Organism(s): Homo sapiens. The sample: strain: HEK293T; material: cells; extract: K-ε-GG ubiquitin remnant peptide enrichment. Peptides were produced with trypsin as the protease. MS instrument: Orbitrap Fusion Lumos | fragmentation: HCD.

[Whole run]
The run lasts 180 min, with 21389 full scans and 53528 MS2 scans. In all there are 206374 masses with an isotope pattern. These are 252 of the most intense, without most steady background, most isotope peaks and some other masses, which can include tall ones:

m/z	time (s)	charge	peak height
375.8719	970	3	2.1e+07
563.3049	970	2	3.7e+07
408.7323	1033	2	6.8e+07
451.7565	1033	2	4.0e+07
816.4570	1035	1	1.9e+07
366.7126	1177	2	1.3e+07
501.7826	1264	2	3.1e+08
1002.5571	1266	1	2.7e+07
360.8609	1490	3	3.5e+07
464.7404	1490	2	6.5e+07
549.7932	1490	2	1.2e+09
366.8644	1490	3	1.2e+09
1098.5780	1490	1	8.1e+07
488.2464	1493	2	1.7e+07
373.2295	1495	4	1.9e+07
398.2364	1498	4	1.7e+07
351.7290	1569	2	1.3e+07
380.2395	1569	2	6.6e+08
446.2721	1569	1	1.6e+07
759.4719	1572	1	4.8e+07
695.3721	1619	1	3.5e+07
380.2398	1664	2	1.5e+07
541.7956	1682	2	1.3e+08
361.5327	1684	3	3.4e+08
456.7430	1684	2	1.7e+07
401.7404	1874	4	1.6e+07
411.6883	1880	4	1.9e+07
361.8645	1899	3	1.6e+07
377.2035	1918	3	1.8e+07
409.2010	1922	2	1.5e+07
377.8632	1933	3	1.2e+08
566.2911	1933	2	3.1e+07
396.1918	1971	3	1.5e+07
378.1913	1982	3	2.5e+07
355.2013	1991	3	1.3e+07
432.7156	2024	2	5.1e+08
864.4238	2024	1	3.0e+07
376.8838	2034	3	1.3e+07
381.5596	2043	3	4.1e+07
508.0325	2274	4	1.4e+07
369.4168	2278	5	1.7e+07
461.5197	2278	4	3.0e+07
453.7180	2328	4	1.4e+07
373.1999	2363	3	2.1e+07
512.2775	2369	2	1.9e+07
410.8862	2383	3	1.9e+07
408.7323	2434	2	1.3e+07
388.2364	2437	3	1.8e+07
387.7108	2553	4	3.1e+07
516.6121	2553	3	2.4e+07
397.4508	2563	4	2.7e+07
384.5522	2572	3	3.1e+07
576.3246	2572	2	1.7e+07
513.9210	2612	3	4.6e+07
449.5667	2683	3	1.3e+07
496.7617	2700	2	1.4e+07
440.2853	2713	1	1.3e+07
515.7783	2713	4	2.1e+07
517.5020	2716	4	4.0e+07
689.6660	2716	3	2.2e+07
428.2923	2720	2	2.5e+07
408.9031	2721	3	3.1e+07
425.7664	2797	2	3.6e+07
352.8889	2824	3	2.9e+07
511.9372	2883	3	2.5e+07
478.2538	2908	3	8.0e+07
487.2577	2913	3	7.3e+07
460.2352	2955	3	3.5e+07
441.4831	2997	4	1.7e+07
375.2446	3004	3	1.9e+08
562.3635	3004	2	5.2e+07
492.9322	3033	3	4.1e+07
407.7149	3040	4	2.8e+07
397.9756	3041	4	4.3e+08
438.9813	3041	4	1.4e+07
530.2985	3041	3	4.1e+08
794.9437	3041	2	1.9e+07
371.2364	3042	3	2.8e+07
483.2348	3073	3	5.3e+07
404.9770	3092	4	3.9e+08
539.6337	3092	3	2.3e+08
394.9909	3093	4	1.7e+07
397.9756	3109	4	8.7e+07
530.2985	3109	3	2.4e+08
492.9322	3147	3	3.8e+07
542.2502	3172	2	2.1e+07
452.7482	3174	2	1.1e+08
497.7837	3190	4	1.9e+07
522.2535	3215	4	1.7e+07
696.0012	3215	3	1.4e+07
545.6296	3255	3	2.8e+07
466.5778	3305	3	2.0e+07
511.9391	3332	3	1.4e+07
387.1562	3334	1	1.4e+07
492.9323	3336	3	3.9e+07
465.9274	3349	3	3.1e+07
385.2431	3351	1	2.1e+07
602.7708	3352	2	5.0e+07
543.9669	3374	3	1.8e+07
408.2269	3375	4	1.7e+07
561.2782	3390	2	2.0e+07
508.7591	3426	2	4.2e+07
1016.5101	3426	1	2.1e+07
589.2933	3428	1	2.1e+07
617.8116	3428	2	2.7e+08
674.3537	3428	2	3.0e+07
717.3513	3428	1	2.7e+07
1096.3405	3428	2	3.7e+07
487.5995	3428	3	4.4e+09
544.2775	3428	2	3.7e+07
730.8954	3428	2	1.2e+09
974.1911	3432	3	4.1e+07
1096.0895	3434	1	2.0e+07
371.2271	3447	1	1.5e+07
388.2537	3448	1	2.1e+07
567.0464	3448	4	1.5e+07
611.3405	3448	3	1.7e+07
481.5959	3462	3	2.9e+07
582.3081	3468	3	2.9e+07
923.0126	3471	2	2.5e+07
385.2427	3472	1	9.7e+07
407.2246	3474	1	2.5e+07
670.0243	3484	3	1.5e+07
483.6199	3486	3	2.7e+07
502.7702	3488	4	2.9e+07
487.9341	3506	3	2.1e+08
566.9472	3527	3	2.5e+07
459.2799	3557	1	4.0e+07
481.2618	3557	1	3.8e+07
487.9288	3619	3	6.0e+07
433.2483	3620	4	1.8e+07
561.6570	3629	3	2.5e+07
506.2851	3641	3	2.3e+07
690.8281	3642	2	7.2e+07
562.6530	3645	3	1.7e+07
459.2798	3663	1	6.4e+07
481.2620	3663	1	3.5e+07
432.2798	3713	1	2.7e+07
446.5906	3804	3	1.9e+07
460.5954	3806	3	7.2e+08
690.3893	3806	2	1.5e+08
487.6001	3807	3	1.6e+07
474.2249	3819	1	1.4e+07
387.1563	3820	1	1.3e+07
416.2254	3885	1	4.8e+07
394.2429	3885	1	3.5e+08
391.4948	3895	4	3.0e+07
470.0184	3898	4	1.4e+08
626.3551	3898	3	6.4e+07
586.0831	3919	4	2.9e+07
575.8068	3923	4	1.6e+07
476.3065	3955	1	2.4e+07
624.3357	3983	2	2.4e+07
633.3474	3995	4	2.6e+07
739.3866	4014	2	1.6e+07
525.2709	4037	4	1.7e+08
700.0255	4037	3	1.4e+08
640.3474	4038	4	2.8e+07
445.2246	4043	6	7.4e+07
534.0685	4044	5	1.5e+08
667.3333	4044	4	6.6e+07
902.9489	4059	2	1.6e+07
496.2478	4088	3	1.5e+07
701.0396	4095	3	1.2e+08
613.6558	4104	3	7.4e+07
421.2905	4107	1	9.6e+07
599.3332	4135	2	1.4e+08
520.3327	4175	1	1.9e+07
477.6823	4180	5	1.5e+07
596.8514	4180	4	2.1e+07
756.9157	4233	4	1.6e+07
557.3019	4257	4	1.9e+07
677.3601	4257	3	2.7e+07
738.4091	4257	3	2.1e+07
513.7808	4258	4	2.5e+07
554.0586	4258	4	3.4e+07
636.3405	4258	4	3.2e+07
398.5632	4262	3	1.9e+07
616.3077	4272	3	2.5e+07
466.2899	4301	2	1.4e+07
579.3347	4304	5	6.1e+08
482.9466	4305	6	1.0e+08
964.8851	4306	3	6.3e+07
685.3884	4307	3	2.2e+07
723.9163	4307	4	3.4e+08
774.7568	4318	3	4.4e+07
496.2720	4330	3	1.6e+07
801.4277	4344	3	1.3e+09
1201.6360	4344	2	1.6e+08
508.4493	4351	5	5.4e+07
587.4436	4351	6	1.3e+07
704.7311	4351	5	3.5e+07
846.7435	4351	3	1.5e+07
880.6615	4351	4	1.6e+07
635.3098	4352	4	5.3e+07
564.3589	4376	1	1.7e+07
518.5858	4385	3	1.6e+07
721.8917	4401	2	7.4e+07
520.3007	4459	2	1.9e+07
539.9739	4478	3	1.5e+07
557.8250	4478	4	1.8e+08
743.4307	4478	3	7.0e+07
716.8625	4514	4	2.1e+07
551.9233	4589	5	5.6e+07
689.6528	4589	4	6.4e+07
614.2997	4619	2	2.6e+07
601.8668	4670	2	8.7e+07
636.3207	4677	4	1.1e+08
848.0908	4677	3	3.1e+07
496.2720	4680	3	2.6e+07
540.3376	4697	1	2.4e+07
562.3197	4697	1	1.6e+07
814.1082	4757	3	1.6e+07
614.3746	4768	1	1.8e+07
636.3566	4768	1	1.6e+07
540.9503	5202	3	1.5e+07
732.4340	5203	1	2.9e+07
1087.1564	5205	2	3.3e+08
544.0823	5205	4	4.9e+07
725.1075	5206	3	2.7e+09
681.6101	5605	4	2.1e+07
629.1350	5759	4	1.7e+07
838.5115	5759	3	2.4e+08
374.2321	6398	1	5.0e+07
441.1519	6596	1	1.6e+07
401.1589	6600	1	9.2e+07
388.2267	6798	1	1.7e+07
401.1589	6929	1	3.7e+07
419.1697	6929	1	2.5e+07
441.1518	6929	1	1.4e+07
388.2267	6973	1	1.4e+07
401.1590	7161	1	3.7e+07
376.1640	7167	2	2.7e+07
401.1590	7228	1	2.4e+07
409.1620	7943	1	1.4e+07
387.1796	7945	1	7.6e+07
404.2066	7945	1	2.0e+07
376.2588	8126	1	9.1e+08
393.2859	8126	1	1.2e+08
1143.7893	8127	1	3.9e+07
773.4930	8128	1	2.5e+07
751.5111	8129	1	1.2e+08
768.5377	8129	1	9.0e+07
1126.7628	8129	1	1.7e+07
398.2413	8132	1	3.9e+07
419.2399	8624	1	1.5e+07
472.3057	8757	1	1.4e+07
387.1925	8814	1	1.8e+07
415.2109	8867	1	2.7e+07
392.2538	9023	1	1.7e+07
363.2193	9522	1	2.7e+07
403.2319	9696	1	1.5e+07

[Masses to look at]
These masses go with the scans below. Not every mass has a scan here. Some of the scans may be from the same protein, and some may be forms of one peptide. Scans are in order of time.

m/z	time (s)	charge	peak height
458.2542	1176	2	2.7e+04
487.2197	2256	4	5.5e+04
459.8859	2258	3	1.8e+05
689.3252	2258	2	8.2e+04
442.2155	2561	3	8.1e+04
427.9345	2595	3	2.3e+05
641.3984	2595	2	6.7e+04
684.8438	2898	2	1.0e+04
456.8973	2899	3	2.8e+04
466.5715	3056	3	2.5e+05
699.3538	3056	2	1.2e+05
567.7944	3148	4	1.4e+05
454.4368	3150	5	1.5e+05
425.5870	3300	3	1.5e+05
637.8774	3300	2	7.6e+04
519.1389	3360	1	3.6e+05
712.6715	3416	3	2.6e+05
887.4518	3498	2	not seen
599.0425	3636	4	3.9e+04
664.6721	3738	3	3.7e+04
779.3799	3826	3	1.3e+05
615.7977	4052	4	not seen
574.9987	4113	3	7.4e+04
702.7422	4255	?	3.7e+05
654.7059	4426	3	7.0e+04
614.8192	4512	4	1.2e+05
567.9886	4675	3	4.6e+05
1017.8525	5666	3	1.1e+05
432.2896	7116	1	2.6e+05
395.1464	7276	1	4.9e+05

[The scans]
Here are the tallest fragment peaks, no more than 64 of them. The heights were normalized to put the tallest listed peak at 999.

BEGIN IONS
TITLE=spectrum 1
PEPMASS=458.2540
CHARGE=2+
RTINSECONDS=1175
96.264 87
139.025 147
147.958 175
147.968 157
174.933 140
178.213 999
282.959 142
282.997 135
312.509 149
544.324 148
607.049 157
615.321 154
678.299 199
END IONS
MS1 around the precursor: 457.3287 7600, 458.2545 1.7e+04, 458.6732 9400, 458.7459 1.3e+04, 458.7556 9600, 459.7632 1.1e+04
Ions assigned: 544.32 y5 | 615.32 b6
Best hit: GEKGSRGPK
Confidence in the match: 60%
Runners-up: none of these (40%)
From: Collagen alpha-1(VI) chain (COL6A1, P12109), if the peptide is right

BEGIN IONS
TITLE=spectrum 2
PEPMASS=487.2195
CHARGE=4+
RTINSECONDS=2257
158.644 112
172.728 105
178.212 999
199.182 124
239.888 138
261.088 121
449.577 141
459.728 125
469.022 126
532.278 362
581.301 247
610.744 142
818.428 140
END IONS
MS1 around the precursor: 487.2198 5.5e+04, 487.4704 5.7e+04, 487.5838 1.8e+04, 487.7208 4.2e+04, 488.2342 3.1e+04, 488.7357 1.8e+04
Ions assigned: 261.09 b2 | 532.28 y4
Best hit: MEESHQEATEK(+114.04)EVER
Confidence in the match: 55%
Runners-up: none of these (45%)
From: Non-structural maintenance of chromosomes element 4 homolog A (NSMCE4A, Q9NXX6), if the peptide is right

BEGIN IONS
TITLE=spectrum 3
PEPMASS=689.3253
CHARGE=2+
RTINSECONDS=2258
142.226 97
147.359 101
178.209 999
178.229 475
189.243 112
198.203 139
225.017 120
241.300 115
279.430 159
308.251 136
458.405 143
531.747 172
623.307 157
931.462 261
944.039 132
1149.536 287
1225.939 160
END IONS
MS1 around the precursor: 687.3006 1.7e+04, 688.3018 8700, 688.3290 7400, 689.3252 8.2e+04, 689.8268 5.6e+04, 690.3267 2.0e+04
Ions assigned: 531.75 y8++ | 931.46 y7 | 1149.54 y9
Best hit: EVSMK(+114.04)AEDAQR
Confidence in the match: 90%
From: Protein XRP2 (RP2, O75695)

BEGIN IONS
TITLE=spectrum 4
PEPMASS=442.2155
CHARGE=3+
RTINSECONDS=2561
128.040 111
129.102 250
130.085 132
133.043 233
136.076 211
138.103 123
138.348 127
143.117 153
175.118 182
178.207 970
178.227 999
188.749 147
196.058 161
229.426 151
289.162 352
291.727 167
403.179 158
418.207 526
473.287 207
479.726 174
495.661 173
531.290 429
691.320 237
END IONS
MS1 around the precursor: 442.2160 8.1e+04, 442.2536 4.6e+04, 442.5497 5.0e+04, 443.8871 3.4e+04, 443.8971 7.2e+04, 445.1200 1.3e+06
Ions assigned: 133.04 immonium C(cam) | 136.08 immonium Y | 175.12 y1 | 289.16 y2 | 418.21 y3 | 531.29 y4 | 691.32 y5
Best hit: EYVK(+114.04)C(+57.02)LENR
Confidence in the match: 99%
From: Cyclic AMP-responsive element-binding protein 1 (CREB1, P16220) (or a close relative)

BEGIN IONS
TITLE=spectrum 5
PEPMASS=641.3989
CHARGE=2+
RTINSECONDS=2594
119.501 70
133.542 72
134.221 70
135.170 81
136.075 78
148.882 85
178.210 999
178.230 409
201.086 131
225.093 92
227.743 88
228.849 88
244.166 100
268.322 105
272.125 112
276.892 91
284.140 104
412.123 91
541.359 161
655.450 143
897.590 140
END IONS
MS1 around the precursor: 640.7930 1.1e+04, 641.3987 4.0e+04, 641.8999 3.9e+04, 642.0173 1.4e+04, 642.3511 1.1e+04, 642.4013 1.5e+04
Ions assigned: 201.09 b2 | 244.17 y2 | 272.13 b3 | 541.36 y9++ | 655.45 y6 | 897.59 y7
Best hit: AEAIK(+114.04)ALVKPK
Confidence in the match: 95%
From: Large ribosomal subunit protein eL29 (RPL29, P47914)

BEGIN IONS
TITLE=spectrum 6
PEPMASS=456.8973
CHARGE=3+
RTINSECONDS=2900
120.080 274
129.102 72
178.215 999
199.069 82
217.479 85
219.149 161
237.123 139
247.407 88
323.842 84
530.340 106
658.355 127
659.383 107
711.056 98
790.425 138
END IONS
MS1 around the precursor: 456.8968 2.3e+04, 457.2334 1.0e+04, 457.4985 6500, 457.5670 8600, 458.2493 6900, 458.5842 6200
Ions assigned: 120.08 immonium F | 219.15 a2 | 530.34 y3 | 659.38 y4 | 790.43 y5
Best hit: FVGQM(+15.99)MEIK(+114.04)R
Confidence in the match: 85%
Runners-up: none of these (15%)
From: Protein BEX4 (BEX4, Q9NWD9)

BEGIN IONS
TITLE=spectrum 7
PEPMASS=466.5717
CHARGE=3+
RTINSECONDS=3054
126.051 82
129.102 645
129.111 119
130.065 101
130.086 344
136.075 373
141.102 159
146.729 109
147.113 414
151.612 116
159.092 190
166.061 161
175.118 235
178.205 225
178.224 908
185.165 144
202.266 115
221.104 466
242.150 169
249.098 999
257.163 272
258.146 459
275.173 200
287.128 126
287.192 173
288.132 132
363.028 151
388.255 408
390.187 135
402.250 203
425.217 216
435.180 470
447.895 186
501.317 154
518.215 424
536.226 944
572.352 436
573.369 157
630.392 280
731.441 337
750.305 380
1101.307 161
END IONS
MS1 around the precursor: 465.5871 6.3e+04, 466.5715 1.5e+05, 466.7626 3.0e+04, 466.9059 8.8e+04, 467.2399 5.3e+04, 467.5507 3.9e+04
Ions assigned: 129.10 y1-H2O | 130.09 y1-NH3 | 147.11 y1 | 159.09 immonium W | 221.10 a2 | 242.15 internal IQ | 249.10 b2 | 257.16 y2-H2O | 258.15 y2-NH3 | 275.17 y2 | 288.13 internal WT | 388.26 y3 | 435.18 b3 | 518.22 b4-H2O | 536.23 b4 | 630.39 y4 | 731.44 y5 | 750.31 b6-H2O
Best hit: (-17.03)-QHWTMTK(+114.04)IQK
Confidence in the match: 99%
From: Transcription intermediary factor 1-beta (TRIM28, Q13263)

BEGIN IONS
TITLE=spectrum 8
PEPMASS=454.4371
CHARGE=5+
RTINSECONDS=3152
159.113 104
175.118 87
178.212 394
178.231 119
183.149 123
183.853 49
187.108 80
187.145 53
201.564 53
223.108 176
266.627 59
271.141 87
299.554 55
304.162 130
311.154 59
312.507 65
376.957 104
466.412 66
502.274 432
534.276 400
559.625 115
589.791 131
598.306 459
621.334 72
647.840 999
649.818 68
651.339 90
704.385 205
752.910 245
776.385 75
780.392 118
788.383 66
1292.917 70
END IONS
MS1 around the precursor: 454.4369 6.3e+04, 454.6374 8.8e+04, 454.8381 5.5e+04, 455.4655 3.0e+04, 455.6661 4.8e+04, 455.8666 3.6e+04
Ions assigned: 159.11 a2 | 175.12 y1 | 187.11 b2 | 304.16 y2 | 502.27 y12+++ | 534.28 y8++ | 559.63 y14+++ | 589.79 y9-NH3++ | 598.31 y9++ | 647.84 y10++ | 704.39 y11++ | 752.91 y12++
Best hit: VSYK(+114.04)GDPIVQHRPMLEER
Confidence in the match: 99%
From: Signal transducer and activator of transcription 3 (STAT3, P40763)

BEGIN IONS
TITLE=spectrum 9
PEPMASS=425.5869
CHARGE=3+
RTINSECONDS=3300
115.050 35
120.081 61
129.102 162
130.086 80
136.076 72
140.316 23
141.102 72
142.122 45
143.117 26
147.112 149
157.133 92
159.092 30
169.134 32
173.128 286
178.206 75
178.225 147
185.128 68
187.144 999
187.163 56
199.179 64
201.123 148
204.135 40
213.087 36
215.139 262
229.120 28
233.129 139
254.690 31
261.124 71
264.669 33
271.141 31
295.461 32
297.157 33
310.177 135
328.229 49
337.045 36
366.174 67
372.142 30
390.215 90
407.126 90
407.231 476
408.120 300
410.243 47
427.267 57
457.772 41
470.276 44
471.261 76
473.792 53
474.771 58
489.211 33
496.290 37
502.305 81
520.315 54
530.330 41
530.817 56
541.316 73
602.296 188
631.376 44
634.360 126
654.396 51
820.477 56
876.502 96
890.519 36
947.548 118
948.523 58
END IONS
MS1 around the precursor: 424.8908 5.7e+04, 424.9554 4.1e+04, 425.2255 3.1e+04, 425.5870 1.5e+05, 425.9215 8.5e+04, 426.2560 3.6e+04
Ions assigned: 129.10 y1-H2O | 130.09 y1-NH3 | 136.08 immonium Y | 147.11 y1 | 157.13 internal LA-CO | 185.13 internal LA | 187.14 a2 | 215.14 b2 | 233.13 internal PY-CO | 261.12 internal PY | 310.18 y2 | 328.23 b3 | 407.23 y3 | 427.27 internal LAK(+114.04) | 470.28 internal K(+114.04)NL | 474.77 b8-NH3++ | 502.31 y4-H2O | 520.32 y4 | 530.82 y8++ | 541.32 internal LAK(+114.04)N | 634.36 y5 | 876.50 y6 | 947.55 y7
Best hit: TLLAK(+114.04)NLPYK
Confidence in the match: 99%
From: Nucleolin (NCL, P19338)

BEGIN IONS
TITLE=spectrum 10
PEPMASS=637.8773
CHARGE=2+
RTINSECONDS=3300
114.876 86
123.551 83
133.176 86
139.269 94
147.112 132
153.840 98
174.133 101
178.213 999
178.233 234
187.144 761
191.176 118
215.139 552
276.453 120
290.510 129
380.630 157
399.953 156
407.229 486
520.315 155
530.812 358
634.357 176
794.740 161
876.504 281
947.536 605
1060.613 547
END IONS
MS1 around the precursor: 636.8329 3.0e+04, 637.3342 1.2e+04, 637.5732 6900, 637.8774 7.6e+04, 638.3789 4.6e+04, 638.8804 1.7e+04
The same neutral mass as scan 9, at another charge and at about the same time. The peaks in common include that scan's b2, y1, y3, y4, y5, y6, y7 and y8++.
Ions assigned: 147.11 y1 | 187.14 a2 | 215.14 b2 | 407.23 y3 | 520.32 y4 | 530.81 y8++ | 634.36 y5 | 876.50 y6 | 947.54 y7 | 1060.61 y8
Best hit: TLLAK(+114.04)NLPYK
Confidence in the match: 99%
From: Nucleolin (NCL, P19338)

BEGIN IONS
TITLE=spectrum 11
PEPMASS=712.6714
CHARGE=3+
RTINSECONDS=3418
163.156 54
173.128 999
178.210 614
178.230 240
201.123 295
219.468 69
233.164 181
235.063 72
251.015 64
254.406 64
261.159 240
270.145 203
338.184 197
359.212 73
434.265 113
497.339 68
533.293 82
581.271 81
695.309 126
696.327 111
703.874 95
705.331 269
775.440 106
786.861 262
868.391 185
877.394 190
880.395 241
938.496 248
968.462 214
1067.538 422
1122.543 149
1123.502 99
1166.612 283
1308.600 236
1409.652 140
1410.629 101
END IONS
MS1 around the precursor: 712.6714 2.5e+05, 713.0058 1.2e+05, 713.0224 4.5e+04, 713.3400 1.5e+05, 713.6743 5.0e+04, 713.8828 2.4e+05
Ions assigned: 173.13 a2 | 201.12 b2 | 270.15 b3-H2O | 338.18 y2 | 581.27 y4 | 695.31 y5 | 696.33 y11-H2O++ | 705.33 y11++ | 786.86 y12++ | 868.39 y13++ | 880.40 y7 | 968.46 y15++ | 1122.54 y8 | 1308.60 y10 | 1409.65 y11
Best hit: SISLYYTGEK(+114.04)GQNQDYR
Confidence in the match: 99%
From: Nucleolin (NCL, P19338)

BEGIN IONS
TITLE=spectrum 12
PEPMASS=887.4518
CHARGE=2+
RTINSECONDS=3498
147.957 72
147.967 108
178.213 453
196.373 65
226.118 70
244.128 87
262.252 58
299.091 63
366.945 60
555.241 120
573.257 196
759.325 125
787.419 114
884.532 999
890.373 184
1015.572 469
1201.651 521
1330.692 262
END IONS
Ions assigned: 244.13 internal DK | 555.24 b5-H2O | 573.26 b5 | 759.33 b6 | 787.42 y12++ | 884.53 y7 | 890.37 b7 | 1015.57 y8 | 1201.65 y9 | 1330.69 y10
Best hit: AEDKEWMPVTK(+114.04)LGR
Confidence in the match: 90%
From: Small ribosomal subunit protein uS5 (RPS2, P15880)

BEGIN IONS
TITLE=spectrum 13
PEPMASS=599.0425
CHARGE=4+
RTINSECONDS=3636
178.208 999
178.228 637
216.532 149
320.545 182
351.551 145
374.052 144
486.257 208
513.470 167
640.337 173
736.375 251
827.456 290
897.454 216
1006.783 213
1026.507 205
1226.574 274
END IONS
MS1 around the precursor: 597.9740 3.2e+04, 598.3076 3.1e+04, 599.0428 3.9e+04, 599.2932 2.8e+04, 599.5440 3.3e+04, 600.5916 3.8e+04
Ions assigned: 640.34 y5 | 736.38 y18+++ | 897.45 y7 | 1026.51 y8 | 1226.57 y10
Best hit: DADGRPDK(+114.04)VVAEEAWENHLK
Confidence in the match: 90%
From: Ubiquitin carboxyl-terminal hydrolase 15 (USP15, Q9Y4E8)

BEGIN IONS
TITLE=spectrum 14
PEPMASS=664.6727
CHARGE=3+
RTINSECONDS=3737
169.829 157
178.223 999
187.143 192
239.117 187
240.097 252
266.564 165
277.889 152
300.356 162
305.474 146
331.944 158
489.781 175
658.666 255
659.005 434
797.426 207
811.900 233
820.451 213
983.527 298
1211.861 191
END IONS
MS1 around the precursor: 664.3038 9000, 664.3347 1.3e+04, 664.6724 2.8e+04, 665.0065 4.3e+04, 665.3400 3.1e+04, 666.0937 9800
Ions assigned: 187.14 y3++ | 239.12 b2-H2O | 240.10 b2-NH3 | 658.67 parent-H2O+++ | 659.01 parent-NH3+++ | 811.90 y12++ | 820.45 y7 | 983.53 y8
Best hit: QQIMEK(+114.04)HYGFNEILK
Confidence in the match: 90%
From: TBC1 domain family member 15 (TBC1D15, Q8TC07)

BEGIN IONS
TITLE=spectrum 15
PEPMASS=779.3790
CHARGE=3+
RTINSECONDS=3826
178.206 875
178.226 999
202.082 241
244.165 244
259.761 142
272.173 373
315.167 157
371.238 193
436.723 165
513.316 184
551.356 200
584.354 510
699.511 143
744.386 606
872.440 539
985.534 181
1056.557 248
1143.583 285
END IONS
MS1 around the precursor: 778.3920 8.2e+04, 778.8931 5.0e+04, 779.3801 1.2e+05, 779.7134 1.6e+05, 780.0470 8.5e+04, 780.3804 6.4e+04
Ions assigned: 202.08 b2 | 272.17 y2 | 315.17 b3 | 371.24 y3 | 436.72 y8++ | 513.32 y5 | 584.35 y6 | 744.39 y7 | 872.44 y8 | 985.53 y9 | 1056.56 y10 | 1143.58 y11
Best hit: SNLQNC(+57.02)SK(+114.04)FSAIQC(+57.02)AAAVPR
Confidence in the match: 99%
From: DNA polymerase delta subunit 3 (POLD3, Q15054)

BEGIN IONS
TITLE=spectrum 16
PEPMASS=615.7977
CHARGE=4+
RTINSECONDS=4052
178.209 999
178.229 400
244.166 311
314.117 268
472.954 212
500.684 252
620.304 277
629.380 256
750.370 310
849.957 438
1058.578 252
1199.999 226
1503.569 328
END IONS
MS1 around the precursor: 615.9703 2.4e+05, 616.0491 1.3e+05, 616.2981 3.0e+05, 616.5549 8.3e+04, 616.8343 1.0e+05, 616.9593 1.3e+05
Ions assigned: 244.17 y2 | 314.12 b3-H2O | 629.38 y5 | 849.96 y14++
Best hit: EAMEDGEIDGNK(+114.04)VTLDWAKPK
Confidence in the match: 55%
Runners-up: none of these (45%)
From: Nucleolin (NCL, P19338), if the peptide is right

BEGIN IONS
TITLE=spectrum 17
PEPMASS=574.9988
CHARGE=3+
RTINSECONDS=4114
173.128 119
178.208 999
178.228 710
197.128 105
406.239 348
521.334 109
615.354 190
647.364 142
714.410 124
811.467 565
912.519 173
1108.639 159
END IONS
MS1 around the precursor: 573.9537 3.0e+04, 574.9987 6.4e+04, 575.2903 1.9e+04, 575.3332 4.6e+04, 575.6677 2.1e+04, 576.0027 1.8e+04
Ions assigned: 173.13 a2 | 197.13 internal VP | 406.24 y6++ | 615.35 b6 | 714.41 y5 | 811.47 b8 | 912.52 b9 | 1108.64 y9
Best hit: LSAMLVPVTPEVK(+114.04)PK
Confidence in the match: 75%
Runners-up: LSAMLVPVTPEVKPK(+114.04) (10%)
From: High mobility group nucleosome-binding domain-containing protein 5 (HMGN5, P82970)

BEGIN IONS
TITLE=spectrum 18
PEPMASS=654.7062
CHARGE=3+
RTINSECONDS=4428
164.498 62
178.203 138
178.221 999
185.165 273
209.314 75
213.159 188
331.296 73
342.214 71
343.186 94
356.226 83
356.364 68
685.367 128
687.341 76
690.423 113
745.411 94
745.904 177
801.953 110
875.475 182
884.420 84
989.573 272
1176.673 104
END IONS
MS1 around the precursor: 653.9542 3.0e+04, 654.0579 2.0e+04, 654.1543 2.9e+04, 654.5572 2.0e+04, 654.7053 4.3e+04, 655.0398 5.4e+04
Ions assigned: 185.17 a2 | 213.16 b2 | 342.21 b3-H2O | 690.42 y6 | 745.41 y13++ | 801.95 y14++ | 875.48 y15++ | 989.57 y8
Best hit: LVFLGEQSVGK(+114.04)TSLITR
Confidence in the match: 90%
From: Ras-related protein Rab-6B (RAB6B, Q9NRW1) (or a close relative)

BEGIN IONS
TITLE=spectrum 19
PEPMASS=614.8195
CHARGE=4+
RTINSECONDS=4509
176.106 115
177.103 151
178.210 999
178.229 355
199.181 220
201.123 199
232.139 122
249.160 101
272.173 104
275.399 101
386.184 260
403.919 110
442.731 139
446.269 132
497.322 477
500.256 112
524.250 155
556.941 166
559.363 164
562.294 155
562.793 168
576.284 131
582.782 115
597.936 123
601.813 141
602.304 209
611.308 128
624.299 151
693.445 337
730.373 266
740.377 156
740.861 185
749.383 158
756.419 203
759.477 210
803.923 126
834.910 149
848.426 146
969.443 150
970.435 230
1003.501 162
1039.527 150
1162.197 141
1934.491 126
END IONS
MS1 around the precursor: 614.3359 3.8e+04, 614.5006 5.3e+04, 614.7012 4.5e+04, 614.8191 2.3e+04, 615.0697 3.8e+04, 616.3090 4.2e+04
Ions assigned: 249.16 y4++ | 272.17 y2 | 386.18 b6++ | 442.73 b7++ | 497.32 y4 | 562.29 b10-H2O++ | 562.79 b10-H2O++ isotope | 601.81 y10++ | 624.30 b5 | 693.45 y6 | 730.37 y13++ | 1039.53 y9
Best hit: THTFHFLLGSIYGEC(+57.02)PVPKPR
Confidence in the match: 90%
From: Non-structural maintenance of chromosomes element 4 homolog A (NSMCE4A, Q9NXX6)

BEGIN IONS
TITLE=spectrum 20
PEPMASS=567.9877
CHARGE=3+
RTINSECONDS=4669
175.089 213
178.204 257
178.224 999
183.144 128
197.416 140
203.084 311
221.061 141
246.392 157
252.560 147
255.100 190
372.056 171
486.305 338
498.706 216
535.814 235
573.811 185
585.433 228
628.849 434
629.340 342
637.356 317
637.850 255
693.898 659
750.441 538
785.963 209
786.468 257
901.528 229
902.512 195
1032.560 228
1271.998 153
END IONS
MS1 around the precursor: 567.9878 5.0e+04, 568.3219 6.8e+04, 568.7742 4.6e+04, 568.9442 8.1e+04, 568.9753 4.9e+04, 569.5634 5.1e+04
Ions assigned: 175.09 a2 | 203.08 b2 | 628.85 y9-NH3++ | 637.36 y9++ | 693.90 y10++ | 750.44 y11++ | 785.96 y12++ | 786.47 y12++ isotope | 901.53 y6 | 1032.56 y7
Best hit: MAILQIMK(+114.04)ELNKR
Confidence in the match: 55%
Runners-up: MAILQIMKELNK(+114.04)R (45%)
From: Transcription intermediary factor 1-beta (TRIM28, Q13263)

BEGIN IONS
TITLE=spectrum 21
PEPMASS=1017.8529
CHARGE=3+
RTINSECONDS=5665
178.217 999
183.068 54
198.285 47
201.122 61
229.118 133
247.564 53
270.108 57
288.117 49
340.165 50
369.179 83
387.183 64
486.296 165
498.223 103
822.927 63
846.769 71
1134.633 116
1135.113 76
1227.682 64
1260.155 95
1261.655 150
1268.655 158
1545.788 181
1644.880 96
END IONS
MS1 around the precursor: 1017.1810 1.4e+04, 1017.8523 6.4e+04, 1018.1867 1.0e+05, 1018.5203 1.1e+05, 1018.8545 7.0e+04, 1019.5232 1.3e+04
Ions assigned: 201.12 a2 | 229.12 b2 | 270.11 internal EGT-H2O | 288.12 internal EGT | 369.18 b4-H2O | 387.18 b4 | 486.30 y4 | 498.22 b5-H2O | 822.93 y14++ | 1260.16 y22-NH3++ | 1261.66 y10 | 1268.66 y22++ | 1545.79 y13 | 1644.88 y14
Best hit: VEGTEPTTAFNLFVGNLNFNK(+114.04)SAPELK
Confidence in the match: 90%
From: Nucleolin (NCL, P19338)

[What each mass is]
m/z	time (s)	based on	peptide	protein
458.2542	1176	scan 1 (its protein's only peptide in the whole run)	GEKGSRGPK (uncertain)	COL6A1, if the peptide is right (rests on one peptide)
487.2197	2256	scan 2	MEESHQEATEK(+114.04)EVER (uncertain)	NSMCE4A, if the peptide is right
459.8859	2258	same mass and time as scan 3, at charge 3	EVSMK(+114.04)AEDAQR	RP2
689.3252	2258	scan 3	EVSMK(+114.04)AEDAQR	RP2
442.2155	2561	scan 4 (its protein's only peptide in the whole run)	EYVK(+114.04)C(+57.02)LENR	CREB1 (or a close relative) (rests on one peptide)
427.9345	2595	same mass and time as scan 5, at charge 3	AEAIK(+114.04)ALVKPK	RPL29
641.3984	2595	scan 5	AEAIK(+114.04)ALVKPK	RPL29
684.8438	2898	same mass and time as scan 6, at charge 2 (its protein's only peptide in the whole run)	FVGQM(+15.99)MEIK(+114.04)R	BEX4 (rests on one peptide)
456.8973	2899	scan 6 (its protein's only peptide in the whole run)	FVGQM(+15.99)MEIK(+114.04)R	BEX4 (rests on one peptide)
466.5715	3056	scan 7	(-17.03)-QHWTMTK(+114.04)IQK	TRIM28
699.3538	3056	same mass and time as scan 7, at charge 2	(-17.03)-QHWTMTK(+114.04)IQK	TRIM28
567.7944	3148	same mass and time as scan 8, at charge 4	VSYK(+114.04)GDPIVQHRPMLEER	STAT3
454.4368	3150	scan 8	VSYK(+114.04)GDPIVQHRPMLEER	STAT3
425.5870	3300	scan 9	TLLAK(+114.04)NLPYK	NCL
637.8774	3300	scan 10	TLLAK(+114.04)NLPYK	NCL
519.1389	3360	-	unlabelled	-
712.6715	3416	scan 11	SISLYYTGEK(+114.04)GQNQDYR	NCL
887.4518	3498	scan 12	AEDKEWMPVTK(+114.04)LGR	RPS2
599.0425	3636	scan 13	DADGRPDK(+114.04)VVAEEAWENHLK	USP15
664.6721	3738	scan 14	QQIMEK(+114.04)HYGFNEILK	TBC1D15
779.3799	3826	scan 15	SNLQNC(+57.02)SK(+114.04)FSAIQC(+57.02)AAAVPR	POLD3
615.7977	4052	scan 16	EAMEDGEIDGNK(+114.04)VTLDWAKPK (uncertain)	NCL, if the peptide is right
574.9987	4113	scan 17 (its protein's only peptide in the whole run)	LSAMLVPVTPEVK(+114.04)PK (site uncertain)	HMGN5 (rests on one peptide)
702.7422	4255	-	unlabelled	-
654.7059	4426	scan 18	LVFLGEQSVGK(+114.04)TSLITR	RAB6B (or a close relative)
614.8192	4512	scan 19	THTFHFLLGSIYGEC(+57.02)PVPKPR	NSMCE4A
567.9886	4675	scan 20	MAILQIMK(+114.04)ELNKR (site uncertain)	TRIM28
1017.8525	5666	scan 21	VEGTEPTTAFNLFVGNLNFNK(+114.04)SAPELK	NCL
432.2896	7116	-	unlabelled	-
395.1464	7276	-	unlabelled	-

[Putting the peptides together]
- Scans 7 and 20: 2 peptides of Transcription intermediary factor 1-beta (TRIM28, Q13263). These scans cover residues 297-309 and 331-340 of its 835 residues.
- Scans 9, 10, 11 and 21: 3 peptides of Nucleolin (NCL, P19338). These scans cover residues 298-324, 394-403 and 458-474 of its 710 residues. Scan 16 may belong here too.